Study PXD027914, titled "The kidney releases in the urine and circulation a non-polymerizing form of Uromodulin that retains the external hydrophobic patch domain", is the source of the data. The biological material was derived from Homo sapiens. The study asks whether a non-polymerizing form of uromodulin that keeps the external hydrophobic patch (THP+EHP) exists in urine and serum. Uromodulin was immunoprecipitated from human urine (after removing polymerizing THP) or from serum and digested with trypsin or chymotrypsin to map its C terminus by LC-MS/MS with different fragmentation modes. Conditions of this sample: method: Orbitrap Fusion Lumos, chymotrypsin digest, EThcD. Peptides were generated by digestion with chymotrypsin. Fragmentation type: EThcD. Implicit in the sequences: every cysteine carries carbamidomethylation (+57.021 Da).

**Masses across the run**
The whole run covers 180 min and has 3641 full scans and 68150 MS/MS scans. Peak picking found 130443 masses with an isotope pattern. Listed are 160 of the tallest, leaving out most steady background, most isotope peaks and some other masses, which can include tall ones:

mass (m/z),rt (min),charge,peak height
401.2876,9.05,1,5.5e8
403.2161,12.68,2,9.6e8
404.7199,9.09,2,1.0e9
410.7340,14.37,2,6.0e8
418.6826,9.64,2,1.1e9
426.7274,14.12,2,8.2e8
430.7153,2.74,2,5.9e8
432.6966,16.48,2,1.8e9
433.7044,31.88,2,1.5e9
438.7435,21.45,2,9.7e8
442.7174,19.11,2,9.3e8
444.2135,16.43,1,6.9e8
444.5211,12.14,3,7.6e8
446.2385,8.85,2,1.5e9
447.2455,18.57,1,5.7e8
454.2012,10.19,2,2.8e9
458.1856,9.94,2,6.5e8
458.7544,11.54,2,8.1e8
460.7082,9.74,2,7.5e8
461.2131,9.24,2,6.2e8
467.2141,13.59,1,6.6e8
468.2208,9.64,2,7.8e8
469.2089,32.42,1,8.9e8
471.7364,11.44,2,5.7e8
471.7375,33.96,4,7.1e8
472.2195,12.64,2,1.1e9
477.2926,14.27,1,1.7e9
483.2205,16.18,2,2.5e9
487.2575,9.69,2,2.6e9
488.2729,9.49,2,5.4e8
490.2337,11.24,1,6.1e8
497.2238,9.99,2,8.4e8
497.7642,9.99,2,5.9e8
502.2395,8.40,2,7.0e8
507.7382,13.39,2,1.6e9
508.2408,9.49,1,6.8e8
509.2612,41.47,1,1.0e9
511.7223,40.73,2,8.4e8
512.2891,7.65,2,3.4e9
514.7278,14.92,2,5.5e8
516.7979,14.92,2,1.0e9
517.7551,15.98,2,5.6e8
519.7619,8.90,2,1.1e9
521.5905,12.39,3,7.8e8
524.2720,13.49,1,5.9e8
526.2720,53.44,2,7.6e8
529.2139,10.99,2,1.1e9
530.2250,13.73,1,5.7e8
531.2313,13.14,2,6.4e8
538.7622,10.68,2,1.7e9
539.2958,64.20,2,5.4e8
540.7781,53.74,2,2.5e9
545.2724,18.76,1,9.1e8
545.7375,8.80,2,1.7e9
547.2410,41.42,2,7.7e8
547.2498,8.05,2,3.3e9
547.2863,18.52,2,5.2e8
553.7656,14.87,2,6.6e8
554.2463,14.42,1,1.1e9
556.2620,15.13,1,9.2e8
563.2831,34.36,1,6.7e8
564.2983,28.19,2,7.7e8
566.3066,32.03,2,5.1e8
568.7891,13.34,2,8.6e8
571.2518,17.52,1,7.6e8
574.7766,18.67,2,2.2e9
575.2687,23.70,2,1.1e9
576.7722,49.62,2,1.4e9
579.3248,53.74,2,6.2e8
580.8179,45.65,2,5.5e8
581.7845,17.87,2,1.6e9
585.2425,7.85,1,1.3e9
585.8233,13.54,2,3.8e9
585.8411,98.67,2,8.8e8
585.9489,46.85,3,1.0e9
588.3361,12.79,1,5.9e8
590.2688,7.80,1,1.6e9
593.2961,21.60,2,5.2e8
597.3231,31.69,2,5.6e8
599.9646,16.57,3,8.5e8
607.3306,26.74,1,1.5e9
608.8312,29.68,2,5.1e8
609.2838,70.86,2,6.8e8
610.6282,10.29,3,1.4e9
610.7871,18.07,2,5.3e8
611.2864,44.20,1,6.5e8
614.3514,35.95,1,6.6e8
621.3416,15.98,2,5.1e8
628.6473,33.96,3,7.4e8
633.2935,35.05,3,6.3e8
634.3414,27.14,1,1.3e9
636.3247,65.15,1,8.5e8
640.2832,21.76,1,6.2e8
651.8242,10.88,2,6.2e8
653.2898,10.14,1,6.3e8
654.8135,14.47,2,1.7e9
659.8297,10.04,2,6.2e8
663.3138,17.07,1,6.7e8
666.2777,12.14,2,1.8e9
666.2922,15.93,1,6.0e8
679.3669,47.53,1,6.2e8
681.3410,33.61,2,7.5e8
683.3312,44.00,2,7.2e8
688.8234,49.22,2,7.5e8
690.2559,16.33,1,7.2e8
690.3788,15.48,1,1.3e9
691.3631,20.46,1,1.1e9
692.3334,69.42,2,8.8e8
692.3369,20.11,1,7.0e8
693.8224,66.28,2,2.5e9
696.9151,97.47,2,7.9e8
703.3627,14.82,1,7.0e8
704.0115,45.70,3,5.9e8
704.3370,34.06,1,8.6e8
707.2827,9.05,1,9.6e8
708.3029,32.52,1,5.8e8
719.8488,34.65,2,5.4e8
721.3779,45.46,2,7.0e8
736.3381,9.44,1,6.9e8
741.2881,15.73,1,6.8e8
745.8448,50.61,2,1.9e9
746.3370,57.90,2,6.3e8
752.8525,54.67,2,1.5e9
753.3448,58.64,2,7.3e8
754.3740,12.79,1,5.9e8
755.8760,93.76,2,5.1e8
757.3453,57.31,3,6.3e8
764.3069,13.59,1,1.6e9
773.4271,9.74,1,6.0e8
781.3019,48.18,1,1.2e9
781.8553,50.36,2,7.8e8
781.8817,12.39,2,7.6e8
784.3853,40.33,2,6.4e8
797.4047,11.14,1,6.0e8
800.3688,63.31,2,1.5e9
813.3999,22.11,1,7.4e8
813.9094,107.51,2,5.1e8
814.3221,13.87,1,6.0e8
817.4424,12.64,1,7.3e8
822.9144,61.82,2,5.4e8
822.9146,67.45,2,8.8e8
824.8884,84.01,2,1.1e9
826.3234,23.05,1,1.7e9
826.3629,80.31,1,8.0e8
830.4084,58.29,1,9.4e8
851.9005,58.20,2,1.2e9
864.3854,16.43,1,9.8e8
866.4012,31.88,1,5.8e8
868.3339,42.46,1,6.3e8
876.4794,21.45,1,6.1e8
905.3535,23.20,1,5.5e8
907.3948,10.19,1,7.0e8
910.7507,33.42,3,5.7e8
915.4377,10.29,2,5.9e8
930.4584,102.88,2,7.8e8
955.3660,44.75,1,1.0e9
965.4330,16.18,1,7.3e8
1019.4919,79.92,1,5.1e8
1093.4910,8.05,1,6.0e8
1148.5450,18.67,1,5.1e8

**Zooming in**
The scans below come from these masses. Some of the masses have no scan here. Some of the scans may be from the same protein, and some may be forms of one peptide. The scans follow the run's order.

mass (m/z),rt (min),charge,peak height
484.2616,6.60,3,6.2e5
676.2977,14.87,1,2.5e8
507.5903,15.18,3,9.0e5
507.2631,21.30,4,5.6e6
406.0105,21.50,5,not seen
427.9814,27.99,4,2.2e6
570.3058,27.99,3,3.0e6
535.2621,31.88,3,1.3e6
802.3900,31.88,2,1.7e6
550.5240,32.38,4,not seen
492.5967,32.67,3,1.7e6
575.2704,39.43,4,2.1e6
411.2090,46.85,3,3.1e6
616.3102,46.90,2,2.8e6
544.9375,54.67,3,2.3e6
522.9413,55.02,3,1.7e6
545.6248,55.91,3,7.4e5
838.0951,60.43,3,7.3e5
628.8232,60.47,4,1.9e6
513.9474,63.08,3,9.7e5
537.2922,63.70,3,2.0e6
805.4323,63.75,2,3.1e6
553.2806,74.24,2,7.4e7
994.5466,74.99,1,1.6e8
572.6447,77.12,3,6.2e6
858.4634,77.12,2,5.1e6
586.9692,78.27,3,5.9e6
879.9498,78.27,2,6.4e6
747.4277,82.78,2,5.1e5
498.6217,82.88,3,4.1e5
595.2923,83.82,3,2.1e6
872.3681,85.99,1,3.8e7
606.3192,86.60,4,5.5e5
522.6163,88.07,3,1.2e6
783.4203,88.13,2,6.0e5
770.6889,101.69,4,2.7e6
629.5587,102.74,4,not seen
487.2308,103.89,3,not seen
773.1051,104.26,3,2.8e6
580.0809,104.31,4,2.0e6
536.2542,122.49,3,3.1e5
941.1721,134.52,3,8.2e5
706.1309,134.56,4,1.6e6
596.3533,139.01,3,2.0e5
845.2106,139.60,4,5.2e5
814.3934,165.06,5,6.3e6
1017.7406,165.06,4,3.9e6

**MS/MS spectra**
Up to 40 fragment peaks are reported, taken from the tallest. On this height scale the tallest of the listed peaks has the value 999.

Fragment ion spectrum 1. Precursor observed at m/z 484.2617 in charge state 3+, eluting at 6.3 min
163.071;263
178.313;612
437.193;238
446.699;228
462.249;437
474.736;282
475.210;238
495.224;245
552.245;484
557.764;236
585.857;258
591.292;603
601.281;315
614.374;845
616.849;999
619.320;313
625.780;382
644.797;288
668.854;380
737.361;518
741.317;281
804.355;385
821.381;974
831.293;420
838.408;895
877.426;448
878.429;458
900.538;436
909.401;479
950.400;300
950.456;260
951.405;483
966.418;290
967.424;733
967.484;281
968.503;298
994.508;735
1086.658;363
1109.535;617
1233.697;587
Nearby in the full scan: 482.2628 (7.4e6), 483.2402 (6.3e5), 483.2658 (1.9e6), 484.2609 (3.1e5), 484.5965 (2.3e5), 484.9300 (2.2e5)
Assignment: DSM(+15.99)KGKGTRDKVL
Estimated probability: 99%
What each peak is:
495.224 → c_4
552.245 → c_5
614.374 → z_5
616.849 → z_11++
619.320 → c_11++
668.854 → c_12++
737.361 → c_7
804.355 → b_8-NH3
821.381 → b_8
838.408 → c_8
900.538 → z_8
994.508 → c_9
1086.658 → z_10+H
1109.535 → c_10
1233.697 → z_11+H

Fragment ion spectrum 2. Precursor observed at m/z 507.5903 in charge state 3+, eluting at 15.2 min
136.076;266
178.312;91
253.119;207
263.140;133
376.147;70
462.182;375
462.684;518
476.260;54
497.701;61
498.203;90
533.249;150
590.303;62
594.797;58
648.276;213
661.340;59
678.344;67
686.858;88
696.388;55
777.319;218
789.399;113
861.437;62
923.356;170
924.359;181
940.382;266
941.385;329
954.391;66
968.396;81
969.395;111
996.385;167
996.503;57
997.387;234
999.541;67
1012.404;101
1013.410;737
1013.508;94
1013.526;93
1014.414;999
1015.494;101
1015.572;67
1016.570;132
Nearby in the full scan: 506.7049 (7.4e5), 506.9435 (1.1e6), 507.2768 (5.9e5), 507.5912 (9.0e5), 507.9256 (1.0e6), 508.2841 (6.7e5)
Assignment: TNRSNAQRQDIAF
Estimated probability: 90%
What each peak is:
476.260 → c_4
590.303 → c_5
594.797 → c_10++
661.340 → c_6
678.344 → b_12++
686.858 → c_12++
789.399 → c_7
861.437 → z_7

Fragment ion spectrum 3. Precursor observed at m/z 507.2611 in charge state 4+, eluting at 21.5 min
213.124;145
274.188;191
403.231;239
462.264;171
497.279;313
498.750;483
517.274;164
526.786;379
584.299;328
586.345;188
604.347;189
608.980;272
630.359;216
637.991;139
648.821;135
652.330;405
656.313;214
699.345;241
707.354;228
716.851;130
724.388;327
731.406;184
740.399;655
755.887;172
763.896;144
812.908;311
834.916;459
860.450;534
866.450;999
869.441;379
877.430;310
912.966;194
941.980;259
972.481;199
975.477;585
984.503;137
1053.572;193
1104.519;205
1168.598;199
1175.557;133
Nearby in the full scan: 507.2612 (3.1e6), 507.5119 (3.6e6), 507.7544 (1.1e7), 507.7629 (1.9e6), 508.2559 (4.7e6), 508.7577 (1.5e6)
Assignment: AGKENITEDEAKEVHRSL
Estimated probability: 99%
What each peak is:
274.188 → c_3
403.231 → c_4
462.264 → z_8++
517.274 → c_5
526.786 → z_9++
584.299 → z_10++
608.980 → c_16+++
630.359 → c_6
637.991 → c_17+++
648.821 → z_11++
652.330 → c_12++
699.345 → z_12++
707.354 → y_12++
716.851 → c_13++
724.388 → z_6
731.406 → c_7
755.887 → z_13++
763.896 → y_13++
812.908 → z_14++
834.916 → c_15++
860.450 → c_8
877.430 → z_15++
912.966 → c_16++
975.477 → c_9
1053.572 → z_9+H
1104.519 → c_10
1168.598 → z_10+H
1175.557 → c_11

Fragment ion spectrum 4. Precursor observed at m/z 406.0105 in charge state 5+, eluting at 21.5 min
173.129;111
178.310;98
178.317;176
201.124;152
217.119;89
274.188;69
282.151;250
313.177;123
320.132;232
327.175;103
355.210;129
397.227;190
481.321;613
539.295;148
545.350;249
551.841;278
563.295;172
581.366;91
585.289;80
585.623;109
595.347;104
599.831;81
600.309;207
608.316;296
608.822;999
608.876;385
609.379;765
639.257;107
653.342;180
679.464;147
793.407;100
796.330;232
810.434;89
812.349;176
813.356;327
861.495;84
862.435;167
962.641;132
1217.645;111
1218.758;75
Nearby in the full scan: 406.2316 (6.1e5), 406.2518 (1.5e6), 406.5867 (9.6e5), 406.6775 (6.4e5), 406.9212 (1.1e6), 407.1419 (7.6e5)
Assignment: AGKENITEDEAKEVHRSL
Estimated probability: 60%
What each peak is:
201.124 → y_2-H2O
274.188 → c_3
585.289 → z_15+++
585.623 → z_15+++ 13C
595.347 → z_5

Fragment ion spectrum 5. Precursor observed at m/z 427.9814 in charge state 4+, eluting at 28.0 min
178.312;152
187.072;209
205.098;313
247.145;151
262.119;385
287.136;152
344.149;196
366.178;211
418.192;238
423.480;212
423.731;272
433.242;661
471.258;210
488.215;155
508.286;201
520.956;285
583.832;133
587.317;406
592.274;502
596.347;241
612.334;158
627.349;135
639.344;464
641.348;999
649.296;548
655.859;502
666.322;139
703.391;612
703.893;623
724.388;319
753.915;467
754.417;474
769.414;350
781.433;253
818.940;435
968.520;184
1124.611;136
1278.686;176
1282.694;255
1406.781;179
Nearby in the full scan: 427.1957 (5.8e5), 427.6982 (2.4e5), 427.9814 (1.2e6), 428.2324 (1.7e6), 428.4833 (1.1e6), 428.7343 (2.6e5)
Assignment: GETKGPGPTVKPSGHLF
Estimated probability: 99%
What each peak is:
187.072 → b_2
423.480 → p-H2O++++
423.731 → p-H2O++++ 13C
433.242 → c_4
471.258 → c_10++
508.286 → y_15+++
520.956 → c_16+++
583.832 → c_12++
587.317 → c_6
627.349 → c_13++
639.344 → z_13++
655.859 → c_14++
703.391 → z_14++
703.893 → z_14++ 13C
724.388 → c_15++
753.915 → z_15++
754.417 → z_15++ 13C
769.414 → z_7
968.520 → y_9-NH3
1124.611 → z_11+H
1278.686 → z_13+H
1406.781 → z_14+H

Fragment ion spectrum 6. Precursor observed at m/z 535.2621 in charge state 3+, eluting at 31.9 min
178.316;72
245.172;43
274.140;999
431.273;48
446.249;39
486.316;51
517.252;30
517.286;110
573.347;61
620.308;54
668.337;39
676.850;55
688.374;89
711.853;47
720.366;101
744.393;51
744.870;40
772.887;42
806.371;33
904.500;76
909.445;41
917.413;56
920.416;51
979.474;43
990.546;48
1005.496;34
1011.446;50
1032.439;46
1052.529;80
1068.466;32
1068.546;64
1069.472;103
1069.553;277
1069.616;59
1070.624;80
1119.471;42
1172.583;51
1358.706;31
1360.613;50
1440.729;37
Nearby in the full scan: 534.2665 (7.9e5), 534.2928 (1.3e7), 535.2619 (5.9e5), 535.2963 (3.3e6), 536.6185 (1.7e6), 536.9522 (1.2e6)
Assignment: RAQISDDTTHPISY
Estimated probability: 99%
What each peak is:
245.172 → c_2
486.316 → c_4
573.347 → c_5
620.308 → c_11++
668.337 → b_12++
676.850 → c_12++
688.374 → c_6
711.853 → b_13++
720.366 → c_13++
917.413 → z_8
1005.496 → c_9
1032.439 → z_9
1119.471 → z_10
1360.613 → z_12

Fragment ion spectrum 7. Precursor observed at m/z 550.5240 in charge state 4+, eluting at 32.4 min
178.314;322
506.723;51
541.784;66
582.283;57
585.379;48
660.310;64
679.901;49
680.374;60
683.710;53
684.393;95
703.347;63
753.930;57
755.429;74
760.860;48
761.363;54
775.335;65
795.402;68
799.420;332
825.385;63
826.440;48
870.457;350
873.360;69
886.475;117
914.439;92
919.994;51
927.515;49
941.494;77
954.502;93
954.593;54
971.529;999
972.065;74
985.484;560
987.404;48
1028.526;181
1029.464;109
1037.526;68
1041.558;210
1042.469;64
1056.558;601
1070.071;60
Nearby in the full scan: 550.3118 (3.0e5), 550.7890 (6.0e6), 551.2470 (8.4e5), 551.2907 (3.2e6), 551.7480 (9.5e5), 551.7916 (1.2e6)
Assignment: KNKYEDEINKRTAAENEF
Estimated probability: 60%
What each peak is:
582.283 → z_10++
680.374 → c_5
703.347 → z_12++
760.860 → z_13++
761.363 → z_13++ 13C
795.402 → c_6
825.385 → z_14++
1037.526 → c_8

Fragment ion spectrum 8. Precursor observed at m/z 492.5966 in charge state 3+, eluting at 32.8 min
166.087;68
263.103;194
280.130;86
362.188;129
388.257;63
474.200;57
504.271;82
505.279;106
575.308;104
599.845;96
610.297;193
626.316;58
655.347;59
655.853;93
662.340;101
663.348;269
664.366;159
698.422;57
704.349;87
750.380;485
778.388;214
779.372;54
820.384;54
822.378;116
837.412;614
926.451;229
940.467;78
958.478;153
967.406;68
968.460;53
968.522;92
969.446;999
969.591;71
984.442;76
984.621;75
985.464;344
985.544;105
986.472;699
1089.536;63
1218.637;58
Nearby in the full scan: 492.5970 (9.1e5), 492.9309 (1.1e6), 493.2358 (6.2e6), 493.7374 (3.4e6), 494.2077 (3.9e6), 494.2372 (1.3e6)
Assignment: LEKNVPKGTVDEF
Estimated probability: 90%
What each peak is:
166.087 → y_1
388.257 → c_3
599.845 → c_11++
655.853 → b_12++
664.366 → c_12++
698.422 → c_6
779.372 → z_7
1089.536 → z_10
1218.637 → z_11+H

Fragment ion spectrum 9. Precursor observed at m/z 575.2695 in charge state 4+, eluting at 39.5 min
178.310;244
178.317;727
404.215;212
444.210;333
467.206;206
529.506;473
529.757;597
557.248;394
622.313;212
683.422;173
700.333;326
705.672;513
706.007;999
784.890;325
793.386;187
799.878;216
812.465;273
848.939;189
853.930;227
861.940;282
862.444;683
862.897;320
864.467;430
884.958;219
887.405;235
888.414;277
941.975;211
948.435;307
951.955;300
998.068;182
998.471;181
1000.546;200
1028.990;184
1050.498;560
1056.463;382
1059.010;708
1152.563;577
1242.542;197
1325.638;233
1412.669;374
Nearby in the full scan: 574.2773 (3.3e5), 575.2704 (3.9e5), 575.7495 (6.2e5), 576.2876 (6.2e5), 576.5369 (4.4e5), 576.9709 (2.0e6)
Assignment: unknown

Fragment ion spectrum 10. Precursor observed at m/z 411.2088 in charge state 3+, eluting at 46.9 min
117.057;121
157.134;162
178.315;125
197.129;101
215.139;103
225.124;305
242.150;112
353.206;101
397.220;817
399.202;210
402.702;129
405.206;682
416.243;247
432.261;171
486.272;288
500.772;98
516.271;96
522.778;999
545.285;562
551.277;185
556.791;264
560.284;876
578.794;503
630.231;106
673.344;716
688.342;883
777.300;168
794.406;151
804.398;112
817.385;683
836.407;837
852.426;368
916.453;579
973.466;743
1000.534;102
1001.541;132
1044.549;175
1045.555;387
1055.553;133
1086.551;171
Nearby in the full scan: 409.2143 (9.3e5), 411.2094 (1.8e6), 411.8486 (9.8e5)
Assignment: ELHYQEVKW
Estimated probability: 99%
What each peak is:
215.139 → a_2
225.124 → b_2-H2O
397.220 → c_3
405.206 → p-H2O+++
416.243 → z_3
432.261 → y_3
522.778 → c_8++
545.285 → z_4
560.284 → c_4
673.344 → z_5
688.342 → c_5
817.385 → c_6
836.407 → z_6
852.426 → y_6
916.453 → c_7
973.466 → z_7
1044.549 → c_8
1086.551 → z_8

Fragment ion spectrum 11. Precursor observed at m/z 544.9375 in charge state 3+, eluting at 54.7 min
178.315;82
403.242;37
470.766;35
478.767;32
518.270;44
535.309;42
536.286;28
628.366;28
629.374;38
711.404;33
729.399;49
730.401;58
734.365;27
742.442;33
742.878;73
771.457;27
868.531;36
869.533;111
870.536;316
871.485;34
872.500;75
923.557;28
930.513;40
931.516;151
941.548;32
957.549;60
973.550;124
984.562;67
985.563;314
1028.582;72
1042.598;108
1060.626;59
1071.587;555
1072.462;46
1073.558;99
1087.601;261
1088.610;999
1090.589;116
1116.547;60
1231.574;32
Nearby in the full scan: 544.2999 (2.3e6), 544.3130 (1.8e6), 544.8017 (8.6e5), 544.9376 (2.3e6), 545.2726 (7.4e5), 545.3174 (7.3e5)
Assignment: TRQDRDLEEPINF
Estimated probability: 90%
What each peak is:
403.242 → c_3
518.270 → c_4
734.365 → b_12++
742.878 → c_12++
1116.547 → z_9
1231.574 → z_10

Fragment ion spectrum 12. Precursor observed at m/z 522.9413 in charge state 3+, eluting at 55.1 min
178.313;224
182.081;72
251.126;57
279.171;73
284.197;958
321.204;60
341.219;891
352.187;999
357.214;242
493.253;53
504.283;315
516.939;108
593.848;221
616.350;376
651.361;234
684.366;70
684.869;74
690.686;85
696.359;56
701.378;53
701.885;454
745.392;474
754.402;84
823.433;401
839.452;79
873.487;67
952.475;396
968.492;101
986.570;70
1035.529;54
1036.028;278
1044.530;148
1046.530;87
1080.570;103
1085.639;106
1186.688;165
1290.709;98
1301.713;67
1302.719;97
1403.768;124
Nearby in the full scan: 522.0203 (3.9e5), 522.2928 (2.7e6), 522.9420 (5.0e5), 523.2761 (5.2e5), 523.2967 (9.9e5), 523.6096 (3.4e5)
Assignment: EMIPKEKLVTDTY
Estimated probability: 99%
What each peak is:
182.081 → y_1
516.939 → p-H2O+++
593.848 → c_10++
616.350 → c_5
651.361 → c_11++
684.366 → b_12-H2O++
684.869 → b_12-H2O++ 13C
701.885 → c_12++
745.392 → c_6
823.433 → z_7
839.452 → y_7
873.487 → c_7
952.475 → z_8
968.492 → y_8
986.570 → c_8
1080.570 → z_9
1085.639 → c_9
1186.688 → c_10
1290.709 → z_11
1301.713 → c_11
1302.719 → c_11 13C

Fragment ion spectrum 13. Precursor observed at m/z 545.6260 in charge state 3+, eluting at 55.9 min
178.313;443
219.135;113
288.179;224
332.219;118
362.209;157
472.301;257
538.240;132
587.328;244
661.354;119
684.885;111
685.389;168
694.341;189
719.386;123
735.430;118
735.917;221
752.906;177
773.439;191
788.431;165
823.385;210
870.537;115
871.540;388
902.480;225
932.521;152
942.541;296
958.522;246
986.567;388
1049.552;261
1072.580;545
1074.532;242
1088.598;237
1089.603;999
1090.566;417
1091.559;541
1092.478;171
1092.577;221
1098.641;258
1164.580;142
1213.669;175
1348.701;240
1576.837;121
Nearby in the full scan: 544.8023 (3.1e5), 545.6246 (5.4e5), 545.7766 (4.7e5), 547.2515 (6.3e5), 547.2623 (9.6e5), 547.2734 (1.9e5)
Assignment: NRLADLIERDRTY
Estimated probability: 99%
What each peak is:
219.135 → b_4-H2O++
288.179 → c_2
472.301 → c_4
538.240 → z_4
587.328 → c_5
685.389 → c_11++
694.341 → z_5
735.917 → c_12++
752.906 → z_12++
823.385 → z_6
942.541 → c_8
1049.552 → z_8
1098.641 → c_9
1164.580 → z_9
1213.669 → c_10
1348.701 → z_11

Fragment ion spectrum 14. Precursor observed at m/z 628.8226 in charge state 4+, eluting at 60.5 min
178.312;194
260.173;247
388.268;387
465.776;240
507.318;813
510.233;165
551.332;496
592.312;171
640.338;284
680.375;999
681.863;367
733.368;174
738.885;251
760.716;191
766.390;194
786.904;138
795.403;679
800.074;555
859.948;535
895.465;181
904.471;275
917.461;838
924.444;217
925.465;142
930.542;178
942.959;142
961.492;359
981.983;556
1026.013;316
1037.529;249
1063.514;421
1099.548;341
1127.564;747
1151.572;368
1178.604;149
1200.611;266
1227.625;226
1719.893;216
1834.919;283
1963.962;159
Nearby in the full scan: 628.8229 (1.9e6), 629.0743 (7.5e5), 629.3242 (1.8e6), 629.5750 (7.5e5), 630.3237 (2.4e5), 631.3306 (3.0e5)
Assignment: KNKYEDEINKRTAAENEFVTL
Estimated probability: 99%
What each peak is:
260.173 → c_2
388.268 → c_3
551.332 → c_4
592.312 → z_5
640.338 → c_10++
680.375 → c_5
681.863 → z_12++
733.368 → c_18+++
738.885 → z_13++
760.716 → b_19+++
766.390 → c_19+++
795.403 → c_6
800.074 → c_20+++
859.948 → z_15++
904.471 → c_15++
917.461 → z_16++
924.444 → c_7
925.465 → y_16++
961.492 → c_16++
981.983 → z_17++
1026.013 → c_17++
1037.529 → c_8
1063.514 → z_18++
1099.548 → c_18++
1127.564 → z_19++
1151.572 → c_9
1719.893 → z_15+H
1834.919 → z_16+H
1963.962 → z_17+H

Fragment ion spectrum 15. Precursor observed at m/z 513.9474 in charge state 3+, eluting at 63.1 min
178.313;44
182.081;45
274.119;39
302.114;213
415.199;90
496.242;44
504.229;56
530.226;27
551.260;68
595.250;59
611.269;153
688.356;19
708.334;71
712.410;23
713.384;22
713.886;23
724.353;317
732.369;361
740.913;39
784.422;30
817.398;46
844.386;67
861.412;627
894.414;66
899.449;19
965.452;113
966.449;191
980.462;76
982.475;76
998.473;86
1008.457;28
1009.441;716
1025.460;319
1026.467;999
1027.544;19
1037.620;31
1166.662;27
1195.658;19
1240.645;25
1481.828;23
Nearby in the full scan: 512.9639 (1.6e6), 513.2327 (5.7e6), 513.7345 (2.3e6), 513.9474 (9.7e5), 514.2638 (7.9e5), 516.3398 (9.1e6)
Assignment: SLEKPPDDELVKGL
Estimated probability: 90%
What each peak is:
713.384 → c_13++
713.886 → c_13++ 13C
784.422 → c_7
899.449 → c_8
1195.658 → z_11+H
1240.645 → c_11

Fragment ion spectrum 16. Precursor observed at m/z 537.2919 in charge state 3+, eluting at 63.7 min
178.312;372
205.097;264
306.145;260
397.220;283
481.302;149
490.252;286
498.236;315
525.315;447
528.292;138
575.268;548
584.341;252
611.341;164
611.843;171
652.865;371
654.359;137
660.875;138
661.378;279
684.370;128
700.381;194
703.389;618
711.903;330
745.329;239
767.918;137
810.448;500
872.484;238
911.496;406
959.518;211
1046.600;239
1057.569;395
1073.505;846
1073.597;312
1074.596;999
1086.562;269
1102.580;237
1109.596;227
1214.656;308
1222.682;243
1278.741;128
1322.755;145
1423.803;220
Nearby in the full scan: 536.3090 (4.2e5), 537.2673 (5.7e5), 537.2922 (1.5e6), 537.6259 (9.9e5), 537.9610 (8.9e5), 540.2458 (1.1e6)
Assignment: ELHKEVGTTPIVTW
Estimated probability: 99%
What each peak is:
205.097 → y_1
306.145 → y_2
397.220 → c_3
525.315 → c_4
611.843 → c_11++
652.865 → b_12++
654.359 → c_5
661.378 → c_12++
684.370 → y_12++
700.381 → z_6
703.389 → b_13++
711.903 → c_13++
810.448 → c_7
911.496 → c_8
1086.562 → z_10
1102.580 → y_10
1109.596 → c_10
1214.656 → z_11
1222.682 → c_11

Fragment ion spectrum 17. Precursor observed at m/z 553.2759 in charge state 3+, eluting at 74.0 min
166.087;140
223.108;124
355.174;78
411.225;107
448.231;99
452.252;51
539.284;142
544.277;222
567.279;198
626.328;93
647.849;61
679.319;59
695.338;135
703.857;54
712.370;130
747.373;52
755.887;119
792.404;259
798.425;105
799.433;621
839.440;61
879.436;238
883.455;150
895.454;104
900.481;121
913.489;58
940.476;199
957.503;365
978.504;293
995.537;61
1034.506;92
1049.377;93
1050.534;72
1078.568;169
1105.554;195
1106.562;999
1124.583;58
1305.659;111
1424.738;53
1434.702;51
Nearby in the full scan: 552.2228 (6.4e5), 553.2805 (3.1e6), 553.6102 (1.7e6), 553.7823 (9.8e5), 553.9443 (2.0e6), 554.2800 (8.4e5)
Assignment: no peptide assigned

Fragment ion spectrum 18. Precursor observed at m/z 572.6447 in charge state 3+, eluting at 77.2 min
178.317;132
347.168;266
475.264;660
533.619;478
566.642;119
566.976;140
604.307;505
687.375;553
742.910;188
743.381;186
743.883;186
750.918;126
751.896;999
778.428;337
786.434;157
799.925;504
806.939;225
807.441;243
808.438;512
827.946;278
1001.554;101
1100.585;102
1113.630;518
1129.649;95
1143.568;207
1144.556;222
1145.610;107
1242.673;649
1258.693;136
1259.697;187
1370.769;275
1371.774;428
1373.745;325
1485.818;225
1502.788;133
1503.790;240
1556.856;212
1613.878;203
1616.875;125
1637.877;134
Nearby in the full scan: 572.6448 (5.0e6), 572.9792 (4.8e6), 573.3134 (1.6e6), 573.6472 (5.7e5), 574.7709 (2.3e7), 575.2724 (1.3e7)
Assignment: SGANKEKLEATINELV
Estimated probability: 99%
What each peak is:
347.168 → c_4
475.264 → c_5
566.642 → p-H2O+++
566.976 → p-NH3+++
604.307 → c_6
687.375 → c_13++
742.910 → z_13++
743.381 → b_14++
743.883 → b_14++ 13C
750.918 → y_13++
751.896 → c_14++
778.428 → z_14++
786.434 → y_14++
799.925 → b_15++
806.939 → z_15++
807.441 → z_15++ 13C
808.438 → c_15++
1001.554 → y_9
1113.630 → z_10
1129.649 → y_10
1145.610 → c_11-H
1242.673 → b_12
1258.693 → y_11
1259.697 → c_12
1370.769 → z_12
1371.774 → z_12+H
1373.745 → c_13
1485.818 → z_13+H
1502.788 → c_14
1503.790 → c_14 13C
1556.856 → z_14+H
1613.878 → z_15+H

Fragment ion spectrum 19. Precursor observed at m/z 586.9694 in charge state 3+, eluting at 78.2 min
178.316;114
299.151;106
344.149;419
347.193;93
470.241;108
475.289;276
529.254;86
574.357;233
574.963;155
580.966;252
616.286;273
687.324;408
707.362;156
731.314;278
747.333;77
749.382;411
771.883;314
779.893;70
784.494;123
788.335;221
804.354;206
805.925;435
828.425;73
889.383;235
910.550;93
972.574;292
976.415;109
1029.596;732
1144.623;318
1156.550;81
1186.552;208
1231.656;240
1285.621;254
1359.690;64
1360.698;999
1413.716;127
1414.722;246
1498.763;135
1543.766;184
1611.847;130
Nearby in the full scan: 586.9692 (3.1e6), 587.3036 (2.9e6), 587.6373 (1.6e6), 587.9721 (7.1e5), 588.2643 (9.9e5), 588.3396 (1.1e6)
Assignment: SIEKVIPSTGDSEHLF
Estimated probability: 99%
What each peak is:
347.193 → c_3
475.289 → c_4
529.254 → z_4
574.357 → c_5
580.966 → p-H2O+++
616.286 → z_5
707.362 → z_13++
731.314 → z_6
747.333 → y_6
749.382 → c_14++
771.883 → z_14++
779.893 → y_14++
784.494 → c_7
788.335 → z_7
804.354 → y_7
805.925 → c_15++
828.425 → z_15++
889.383 → z_8
972.574 → c_9
976.415 → z_9
1029.596 → c_10
1144.623 → c_11
1186.552 → z_11
1231.656 → c_12
1285.621 → z_12
1359.690 → c_13-H
1360.698 → c_13
1413.716 → z_13
1414.722 → z_13+H
1543.766 → z_14+H

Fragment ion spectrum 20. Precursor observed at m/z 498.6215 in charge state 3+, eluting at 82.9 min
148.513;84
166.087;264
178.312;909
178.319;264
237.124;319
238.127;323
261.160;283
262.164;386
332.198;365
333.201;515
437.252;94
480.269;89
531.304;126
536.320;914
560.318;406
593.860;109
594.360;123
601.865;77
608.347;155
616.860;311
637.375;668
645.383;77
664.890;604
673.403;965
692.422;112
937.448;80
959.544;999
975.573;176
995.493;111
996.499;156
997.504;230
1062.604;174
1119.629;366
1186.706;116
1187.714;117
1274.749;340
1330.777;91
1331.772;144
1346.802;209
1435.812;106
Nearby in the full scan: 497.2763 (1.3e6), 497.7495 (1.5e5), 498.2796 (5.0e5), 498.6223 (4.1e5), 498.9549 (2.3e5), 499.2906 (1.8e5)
Assignment: FGSKVRSPVSGILF
Estimated probability: 99%
What each peak is:
166.087 → y_1
261.160 → y_2-H2O
437.252 → c_4
536.320 → c_5
560.318 → c_11++
593.860 → z_11++
594.360 → z_11++ 13C
601.865 → y_11++
608.347 → b_12++
616.860 → c_12++
637.375 → z_12++
645.383 → y_12++
664.890 → b_13++
673.403 → c_13++
692.422 → c_6
959.544 → z_9
975.573 → y_9
1062.604 → c_10
1119.629 → c_11
1186.706 → z_11
1187.714 → z_11+H
1274.749 → z_12+H
1331.772 → z_13+H

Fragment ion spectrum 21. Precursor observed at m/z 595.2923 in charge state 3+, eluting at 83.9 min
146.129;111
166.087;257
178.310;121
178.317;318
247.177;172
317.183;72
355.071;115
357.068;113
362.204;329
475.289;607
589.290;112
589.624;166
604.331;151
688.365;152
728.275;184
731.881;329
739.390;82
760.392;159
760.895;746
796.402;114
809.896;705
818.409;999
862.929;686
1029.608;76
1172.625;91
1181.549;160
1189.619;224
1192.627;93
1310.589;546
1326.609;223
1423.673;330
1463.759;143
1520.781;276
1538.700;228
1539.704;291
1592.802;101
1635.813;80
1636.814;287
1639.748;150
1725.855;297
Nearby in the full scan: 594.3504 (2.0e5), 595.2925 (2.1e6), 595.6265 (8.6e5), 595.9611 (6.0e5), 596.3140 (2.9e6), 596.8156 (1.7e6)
Assignment: KTDLEKDIISDTSGDF
Estimated probability: 99%
What each peak is:
146.129 → c_1
166.087 → y_1
247.177 → c_2
317.183 → a_3
362.204 → c_3
475.289 → c_4
589.290 → p-H2O+++
589.624 → p-H2O+++ 13C
604.331 → c_5
728.275 → y_7
760.895 → c_14++
809.896 → b_15++
818.409 → c_15++
1181.549 → z_11
1310.589 → z_12
1326.609 → y_12
1423.673 → z_13
1463.759 → c_13
1520.781 → c_14
1538.700 → z_14
1539.704 → z_14+H
1635.813 → c_15
1639.748 → z_15

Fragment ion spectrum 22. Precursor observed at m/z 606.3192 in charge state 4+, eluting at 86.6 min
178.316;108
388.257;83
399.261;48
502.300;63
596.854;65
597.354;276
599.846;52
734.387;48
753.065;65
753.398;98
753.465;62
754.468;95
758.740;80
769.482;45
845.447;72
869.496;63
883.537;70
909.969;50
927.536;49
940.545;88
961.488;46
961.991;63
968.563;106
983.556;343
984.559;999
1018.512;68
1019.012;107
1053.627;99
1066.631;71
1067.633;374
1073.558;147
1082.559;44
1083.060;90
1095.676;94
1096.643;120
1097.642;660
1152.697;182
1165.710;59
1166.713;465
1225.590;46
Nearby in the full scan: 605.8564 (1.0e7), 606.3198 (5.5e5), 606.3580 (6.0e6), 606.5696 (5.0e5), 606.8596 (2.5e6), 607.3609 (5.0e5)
Assignment: LEKNVPKGTVDEFSGAEIVDKF
Estimated probability: 90%
What each peak is:
388.257 → c_3
502.300 → c_4
599.846 → c_11++
734.387 → z_6
753.065 → b_21+++
753.398 → b_21+++ 13C
758.740 → c_21+++
845.447 → c_16++
883.537 → c_8
909.969 → c_17++
961.488 → z_18++
961.991 → z_18++ 13C
1018.512 → z_19++
1019.012 → z_19++ 13C
1066.631 → b_10
1073.558 → c_20++
1082.559 → z_20++
1083.060 → z_20++ 13C
1225.590 → z_11

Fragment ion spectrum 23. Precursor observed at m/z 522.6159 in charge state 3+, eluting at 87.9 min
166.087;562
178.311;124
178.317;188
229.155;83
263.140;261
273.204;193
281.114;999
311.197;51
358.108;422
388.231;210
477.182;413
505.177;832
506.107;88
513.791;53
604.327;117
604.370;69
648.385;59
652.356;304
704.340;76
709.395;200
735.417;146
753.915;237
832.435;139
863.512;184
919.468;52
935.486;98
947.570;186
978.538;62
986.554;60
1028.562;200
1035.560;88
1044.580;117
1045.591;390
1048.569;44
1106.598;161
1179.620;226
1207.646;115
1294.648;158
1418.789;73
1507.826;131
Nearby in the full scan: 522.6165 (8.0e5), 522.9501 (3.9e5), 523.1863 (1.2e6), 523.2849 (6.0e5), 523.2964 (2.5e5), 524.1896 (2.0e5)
Assignment: RVDFISKDGATIPF
Estimated probability: 99%
What each peak is:
166.087 → y_1
263.140 → y_2
273.204 → c_2
388.231 → c_3
604.327 → c_11++
648.385 → c_5
652.356 → b_12++
704.340 → z_7
709.395 → c_13++
735.417 → c_6
832.435 → z_8
863.512 → c_7
919.468 → z_9
935.486 → y_9
978.538 → c_8
1035.560 → c_9
1048.569 → y_10
1106.598 → c_10
1179.620 → z_11
1207.646 → c_11
1294.648 → z_12

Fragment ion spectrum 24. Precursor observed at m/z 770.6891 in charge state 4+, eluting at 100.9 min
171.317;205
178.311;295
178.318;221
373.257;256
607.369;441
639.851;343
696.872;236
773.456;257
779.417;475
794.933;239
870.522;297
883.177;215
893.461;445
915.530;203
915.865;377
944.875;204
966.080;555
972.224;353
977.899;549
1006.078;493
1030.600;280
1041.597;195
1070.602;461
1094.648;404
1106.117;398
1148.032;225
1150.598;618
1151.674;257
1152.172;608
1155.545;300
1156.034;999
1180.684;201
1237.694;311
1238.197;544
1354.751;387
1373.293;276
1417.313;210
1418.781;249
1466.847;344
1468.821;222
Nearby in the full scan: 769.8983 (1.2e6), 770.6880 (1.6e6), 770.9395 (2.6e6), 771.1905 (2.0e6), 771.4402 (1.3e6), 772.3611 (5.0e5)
Assignment: no peptide assigned

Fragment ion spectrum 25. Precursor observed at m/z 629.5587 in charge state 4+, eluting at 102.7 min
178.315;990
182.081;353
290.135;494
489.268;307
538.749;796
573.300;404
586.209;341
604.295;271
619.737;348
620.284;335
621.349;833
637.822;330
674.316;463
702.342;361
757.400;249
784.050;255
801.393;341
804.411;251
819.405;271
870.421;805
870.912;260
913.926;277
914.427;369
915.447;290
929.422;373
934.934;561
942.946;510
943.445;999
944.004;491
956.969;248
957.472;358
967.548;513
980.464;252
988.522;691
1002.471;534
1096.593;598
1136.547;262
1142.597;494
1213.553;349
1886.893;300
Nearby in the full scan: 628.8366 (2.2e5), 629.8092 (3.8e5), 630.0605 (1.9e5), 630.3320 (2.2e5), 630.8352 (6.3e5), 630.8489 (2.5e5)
Assignment: IDDKDTVRGQEETPSWEHILF
Estimated probability: 99%
What each peak is:
489.268 → c_4
573.300 → c_10++
604.295 → c_5
637.822 → c_11++
702.342 → c_12++
784.050 → b_20+++
801.393 → c_14++
804.411 → c_7
915.447 → z_7
956.969 → z_16++
957.472 → z_16++ 13C
1002.471 → c_17++

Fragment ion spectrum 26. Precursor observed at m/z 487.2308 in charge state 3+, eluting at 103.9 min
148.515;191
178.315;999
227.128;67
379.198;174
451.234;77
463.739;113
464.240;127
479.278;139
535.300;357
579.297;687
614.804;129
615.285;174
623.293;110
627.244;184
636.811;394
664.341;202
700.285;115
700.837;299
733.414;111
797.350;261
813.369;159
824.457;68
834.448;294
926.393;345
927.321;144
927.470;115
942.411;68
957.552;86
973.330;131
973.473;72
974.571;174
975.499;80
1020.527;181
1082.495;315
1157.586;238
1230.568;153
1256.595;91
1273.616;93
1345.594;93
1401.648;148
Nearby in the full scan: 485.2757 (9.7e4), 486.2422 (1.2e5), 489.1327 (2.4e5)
Assignment: VDFREIGWHDW
Estimated probability: 99%
What each peak is:
379.198 → c_3
535.300 → c_4
579.297 → c_9++
615.285 → z_9++
623.293 → y_9++
627.244 → z_4
636.811 → c_10++
664.341 → c_5
700.285 → y_5
797.350 → z_6
813.369 → y_6
834.448 → c_7
926.393 → z_7
942.411 → y_7
1020.527 → c_8
1082.495 → z_8
1157.586 → c_9
1230.568 → z_9+H
1345.594 → z_10+H

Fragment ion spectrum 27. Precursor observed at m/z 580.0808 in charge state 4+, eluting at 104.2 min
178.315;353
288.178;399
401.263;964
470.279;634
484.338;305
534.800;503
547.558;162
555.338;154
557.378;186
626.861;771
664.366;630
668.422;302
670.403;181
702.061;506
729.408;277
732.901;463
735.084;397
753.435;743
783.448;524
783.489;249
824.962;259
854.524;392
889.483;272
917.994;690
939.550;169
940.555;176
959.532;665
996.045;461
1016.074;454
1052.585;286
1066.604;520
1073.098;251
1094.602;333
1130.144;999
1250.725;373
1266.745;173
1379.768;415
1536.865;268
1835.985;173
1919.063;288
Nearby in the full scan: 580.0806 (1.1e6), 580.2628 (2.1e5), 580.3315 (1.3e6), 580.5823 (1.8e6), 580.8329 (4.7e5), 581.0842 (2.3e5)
Assignment: RNLGPLDREAIDPALEGRIVL
Estimated probability: 99%
What each peak is:
288.178 → c_2
401.263 → c_3
470.279 → c_8++
484.338 → z_4
534.800 → c_9++
555.338 → c_5
557.378 → y_5
626.861 → c_11++
664.366 → c_18+++
668.422 → c_6
670.403 → z_6
702.061 → c_19+++
729.408 → b_20+++
732.901 → c_13++
735.084 → c_20+++
783.448 → c_7
783.489 → z_7
824.962 → c_15++
854.524 → z_8
889.483 → c_16++
917.994 → c_17++
939.550 → c_8
940.555 → c_8 13C
959.532 → z_18++
996.045 → c_18++
1016.074 → z_19++
1052.585 → c_19++
1066.604 → z_10
1073.098 → z_20++
1250.725 → z_12
1266.745 → y_12
1379.768 → z_13
1919.063 → z_18+H

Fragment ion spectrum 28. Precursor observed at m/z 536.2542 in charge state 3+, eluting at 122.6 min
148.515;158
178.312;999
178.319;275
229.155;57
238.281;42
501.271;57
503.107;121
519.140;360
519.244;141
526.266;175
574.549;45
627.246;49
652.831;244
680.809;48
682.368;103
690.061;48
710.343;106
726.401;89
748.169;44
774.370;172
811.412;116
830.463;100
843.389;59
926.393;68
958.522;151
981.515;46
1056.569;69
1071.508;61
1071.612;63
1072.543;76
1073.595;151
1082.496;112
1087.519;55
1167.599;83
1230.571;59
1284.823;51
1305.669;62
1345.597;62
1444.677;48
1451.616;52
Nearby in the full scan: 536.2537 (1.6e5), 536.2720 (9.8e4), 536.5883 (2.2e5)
Against scan 26, the neutral mass is about 147.07 Da heavier. Shared peaks include scan 26's z_4, z_7 and z_8. Moved by the same mass: that scan's c_3 to 526.266 (c_4 here), c_4 to 682.368 (c_5 here), c_5 to 811.412 (c_6 here), c_7 to 981.515 (c_8 here), c_8 to 1167.599 (c_9 here).
Assignment: FVDFREIGWHDW
Estimated probability: 99%
What each peak is:
526.266 → c_4
627.246 → z_4
652.831 → c_10++
680.809 → y_10++
682.368 → c_5
710.343 → c_11++
811.412 → c_6
926.393 → z_7
981.515 → c_8
1082.496 → z_8
1167.599 → c_9
1230.571 → z_9+H
1345.597 → z_10+H

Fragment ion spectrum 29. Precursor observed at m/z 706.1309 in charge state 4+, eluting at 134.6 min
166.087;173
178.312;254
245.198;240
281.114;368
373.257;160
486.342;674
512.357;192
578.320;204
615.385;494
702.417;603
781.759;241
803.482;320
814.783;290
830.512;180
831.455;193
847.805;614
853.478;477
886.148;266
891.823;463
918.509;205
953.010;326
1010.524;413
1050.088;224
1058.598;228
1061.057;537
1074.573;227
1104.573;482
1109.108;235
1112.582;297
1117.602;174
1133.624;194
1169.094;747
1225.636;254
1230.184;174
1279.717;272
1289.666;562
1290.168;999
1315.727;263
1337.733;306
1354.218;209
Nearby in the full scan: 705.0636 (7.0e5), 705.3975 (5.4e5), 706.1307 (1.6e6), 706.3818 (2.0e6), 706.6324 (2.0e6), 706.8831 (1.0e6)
Assignment: VKQIESKTAFQEALDAAGDKLVVVDF
Estimated probability: 99%
What each peak is:
166.087 → y_1
245.198 → c_2
281.114 → y_2
373.257 → c_3
486.342 → c_4
578.320 → y_5
615.385 → c_5
702.417 → c_6
781.759 → b_22+++
803.482 → z_7
814.783 → b_23+++
830.512 → c_7
847.805 → b_24+++
853.478 → c_24+++
886.148 → b_25+++
891.823 → c_25+++
918.509 → z_8
953.010 → c_18++
1010.524 → c_19++
1061.057 → z_20++
1074.573 → c_20++
1104.573 → z_21++
1112.582 → y_21++
1117.602 → z_11
1133.624 → y_11
1169.094 → z_22++
1225.636 → z_23++
1230.184 → c_23++
1279.717 → c_24++
1289.666 → z_24++
1290.168 → z_24++ 13C

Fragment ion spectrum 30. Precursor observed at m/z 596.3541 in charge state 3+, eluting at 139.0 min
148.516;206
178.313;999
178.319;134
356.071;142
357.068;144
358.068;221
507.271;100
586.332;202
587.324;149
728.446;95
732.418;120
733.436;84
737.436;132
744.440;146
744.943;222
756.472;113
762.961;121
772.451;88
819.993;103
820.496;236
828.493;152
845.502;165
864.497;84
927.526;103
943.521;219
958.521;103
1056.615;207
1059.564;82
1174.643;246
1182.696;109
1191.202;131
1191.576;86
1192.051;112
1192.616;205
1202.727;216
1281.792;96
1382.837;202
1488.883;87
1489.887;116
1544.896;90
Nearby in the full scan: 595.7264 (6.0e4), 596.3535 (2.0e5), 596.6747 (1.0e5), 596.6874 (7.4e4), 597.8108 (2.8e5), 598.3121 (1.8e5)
Assignment: LGGAAAQEVIKIITKQF
Estimated probability: 99%
What each peak is:
507.271 → z_4
586.332 → c_7
733.436 → z_6
744.943 → y_13++
772.451 → z_14++
819.993 → c_16++
927.526 → c_10
1202.727 → z_10
1281.792 → c_13
1382.837 → c_14
1488.883 → y_13
1489.887 → y_13 13C
1544.896 → z_14+H

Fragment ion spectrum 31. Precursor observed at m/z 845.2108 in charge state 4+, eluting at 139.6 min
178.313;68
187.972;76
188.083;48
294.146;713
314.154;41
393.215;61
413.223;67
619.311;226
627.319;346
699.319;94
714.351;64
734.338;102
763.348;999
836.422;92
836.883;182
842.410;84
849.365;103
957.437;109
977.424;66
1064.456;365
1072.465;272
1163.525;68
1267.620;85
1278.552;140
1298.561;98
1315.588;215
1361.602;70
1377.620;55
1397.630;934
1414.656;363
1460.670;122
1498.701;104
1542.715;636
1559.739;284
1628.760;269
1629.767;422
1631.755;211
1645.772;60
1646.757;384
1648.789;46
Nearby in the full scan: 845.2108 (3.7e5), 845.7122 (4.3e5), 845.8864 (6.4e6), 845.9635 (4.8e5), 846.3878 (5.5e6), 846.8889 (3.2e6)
Assignment: VIIPELVLPNREVASVRARDDDSGNNGVILF
Estimated probability: 50%
What each peak is:
1631.755 → y_15-NH3
1648.789 → y_15

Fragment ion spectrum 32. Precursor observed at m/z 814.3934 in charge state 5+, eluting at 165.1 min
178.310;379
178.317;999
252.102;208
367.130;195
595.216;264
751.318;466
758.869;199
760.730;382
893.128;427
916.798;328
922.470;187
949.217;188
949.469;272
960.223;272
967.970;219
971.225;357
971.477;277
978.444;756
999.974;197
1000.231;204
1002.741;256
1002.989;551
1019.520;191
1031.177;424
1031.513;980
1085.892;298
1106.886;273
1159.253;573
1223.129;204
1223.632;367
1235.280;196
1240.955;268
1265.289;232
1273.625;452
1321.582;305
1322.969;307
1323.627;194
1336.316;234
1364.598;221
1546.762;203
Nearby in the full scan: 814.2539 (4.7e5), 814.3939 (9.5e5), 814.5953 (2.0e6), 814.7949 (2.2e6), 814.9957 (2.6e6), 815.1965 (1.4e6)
Assignment: SM(+15.99)DNNRNLDLDSIIAEVKAQYEEIAQRSRAEAESW
Estimated probability: 90%
What each peak is:
252.102 → c_2
367.130 → c_3
595.216 → c_5
751.318 → c_6
758.869 → z_13++
893.128 → y_23+++
916.798 → z_24+++
978.444 → c_8
1031.177 → z_27+++
1031.513 → c_18++
1106.886 → z_29+++
1265.289 → c_33+++
1321.582 → c_11

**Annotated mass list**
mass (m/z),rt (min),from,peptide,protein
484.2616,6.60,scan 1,DSM(+15.99)KGKGTRDKVL,ANXA2 (or a close relative)
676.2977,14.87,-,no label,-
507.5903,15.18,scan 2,TNRSNAQRQDIAF,ANXA2
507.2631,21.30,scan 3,AGKENITEDEAKEVHRSL,BROX
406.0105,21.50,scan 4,AGKENITEDEAKEVHRSL (uncertain),"BROX, if the peptide is right"
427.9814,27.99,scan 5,GETKGPGPTVKPSGHLF,BROX
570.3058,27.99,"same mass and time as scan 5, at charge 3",GETKGPGPTVKPSGHLF,BROX
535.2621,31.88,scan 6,RAQISDDTTHPISY,GGT1 (or a close relative)
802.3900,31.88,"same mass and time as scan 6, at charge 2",RAQISDDTTHPISY,GGT1 (or a close relative)
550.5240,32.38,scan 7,KNKYEDEINKRTAAENEF (uncertain),"KRT6A (or a close relative), a contaminant, if the peptide is right"
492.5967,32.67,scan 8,LEKNVPKGTVDEF,XPNPEP2
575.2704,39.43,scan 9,no label,-
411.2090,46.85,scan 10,ELHYQEVKW,ITIH2
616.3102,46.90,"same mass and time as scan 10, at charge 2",ELHYQEVKW,ITIH2
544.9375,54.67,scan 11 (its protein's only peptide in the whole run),TRQDRDLEEPINF,IL1RAP (rests on one peptide)
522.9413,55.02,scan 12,EMIPKEKLVTDTY,XPNPEP2
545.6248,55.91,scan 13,NRLADLIERDRTY,ALDH2
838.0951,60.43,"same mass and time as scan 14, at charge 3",KNKYEDEINKRTAAENEFVTL,"KRT6A (or a close relative), a contaminant"
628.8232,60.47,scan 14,KNKYEDEINKRTAAENEFVTL,"KRT6A (or a close relative), a contaminant"
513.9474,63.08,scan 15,SLEKPPDDELVKGL,PCDHA4
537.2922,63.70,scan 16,ELHKEVGTTPIVTW,XPNPEP2
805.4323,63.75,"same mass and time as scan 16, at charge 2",ELHKEVGTTPIVTW,XPNPEP2
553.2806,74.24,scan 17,no label,-
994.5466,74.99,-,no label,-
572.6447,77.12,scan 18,SGANKEKLEATINELV,TXN
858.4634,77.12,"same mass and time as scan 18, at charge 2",SGANKEKLEATINELV,TXN
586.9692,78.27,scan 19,SIEKVIPSTGDSEHLF,CDHR2
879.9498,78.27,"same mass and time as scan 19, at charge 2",SIEKVIPSTGDSEHLF,CDHR2
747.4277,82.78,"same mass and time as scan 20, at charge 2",FGSKVRSPVSGILF,GGT1
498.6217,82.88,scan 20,FGSKVRSPVSGILF,GGT1
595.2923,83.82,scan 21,KTDLEKDIISDTSGDF,ANXA2 (or a close relative)
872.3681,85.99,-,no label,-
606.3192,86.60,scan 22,LEKNVPKGTVDEFSGAEIVDKF,XPNPEP2
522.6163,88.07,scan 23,RVDFISKDGATIPF,CDHR2
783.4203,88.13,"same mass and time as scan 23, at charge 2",RVDFISKDGATIPF,CDHR2
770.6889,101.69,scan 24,no label,-
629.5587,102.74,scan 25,IDDKDTVRGQEETPSWEHILF,NT5C
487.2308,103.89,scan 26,VDFREIGWHDW,INHBC
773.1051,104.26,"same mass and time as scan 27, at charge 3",RNLGPLDREAIDPALEGRIVL,CDHR2
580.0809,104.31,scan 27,RNLGPLDREAIDPALEGRIVL,CDHR2
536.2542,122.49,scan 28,FVDFREIGWHDW,INHBC
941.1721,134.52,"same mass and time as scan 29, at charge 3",VKQIESKTAFQEALDAAGDKLVVVDF,TXN
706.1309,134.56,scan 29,VKQIESKTAFQEALDAAGDKLVVVDF,TXN
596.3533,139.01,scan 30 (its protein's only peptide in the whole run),LGGAAAQEVIKIITKQF,NAE1 (rests on one peptide)
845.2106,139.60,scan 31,VIIPELVLPNREVASVRARDDDSGNNGVILF (only a guess),"CDHR2, if the peptide is right"
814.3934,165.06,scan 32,SM(+15.99)DNNRNLDLDSIIAEVKAQYEEIAQRSRAEAESW,"KRT6A (or a close relative), a contaminant"
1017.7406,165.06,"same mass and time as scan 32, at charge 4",SM(+15.99)DNNRNLDLDSIIAEVKAQYEEIAQRSRAEAESW,"KRT6A (or a close relative), a contaminant"

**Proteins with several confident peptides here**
- Scans 1, 2 and 21: 3 peptides of Annexin A2 (ANXA2, P07355). These scans cover residues 61-73, 152-167 and 276-288 of its 339 residues. 2 of the peptides could also come from a close relative.
- Scans 3 and 5: 2 peptides of BRO1 domain-containing protein BROX (BROX, Q5VW32). These scans cover residues 130-147 and 292-308 of its 411 residues. Scan 4 may belong here too.
- Scans 6 and 20: 2 peptides of Glutathione hydrolase 1 proenzyme (GGT1, P19440). These scans cover residues 355-368 and 404-417 of its 569 residues. 1 of the peptides could also come from a close relative.
- Scans 8, 12, 16 and 22: 4 peptides of Xaa-Pro aminopeptidase 2 (XPNPEP2, O43895). These scans cover residues 130-143, 335-347 and 383-404 of its 674 residues.
- Scans 14 and 32: 2 peptides of Keratin, type II cytoskeletal 6A (KRT6A, P02538), a common contaminant. These scans cover residues 250-270 and 321-355 of its 564 residues. Each could also come from a close relative. Scan 7 may belong here too.
- Scans 18 and 29: 2 peptides of Thioredoxin (TXN, P10599). These scans cover residues 2-27 and 90-105 of its 105 residues.
- Scans 19, 23 and 27: 3 peptides of Cadherin-related family member 2 (CDHR2, Q9BYE9). These scans cover residues 162-177, 643-663 and 970-983 of its 1310 residues. Scan 31 may belong here too.
- Scans 26 and 28: 2 peptides of Inhibin beta C chain (INHBC, P55103). These scans cover residues 253-264 of its 352 residues.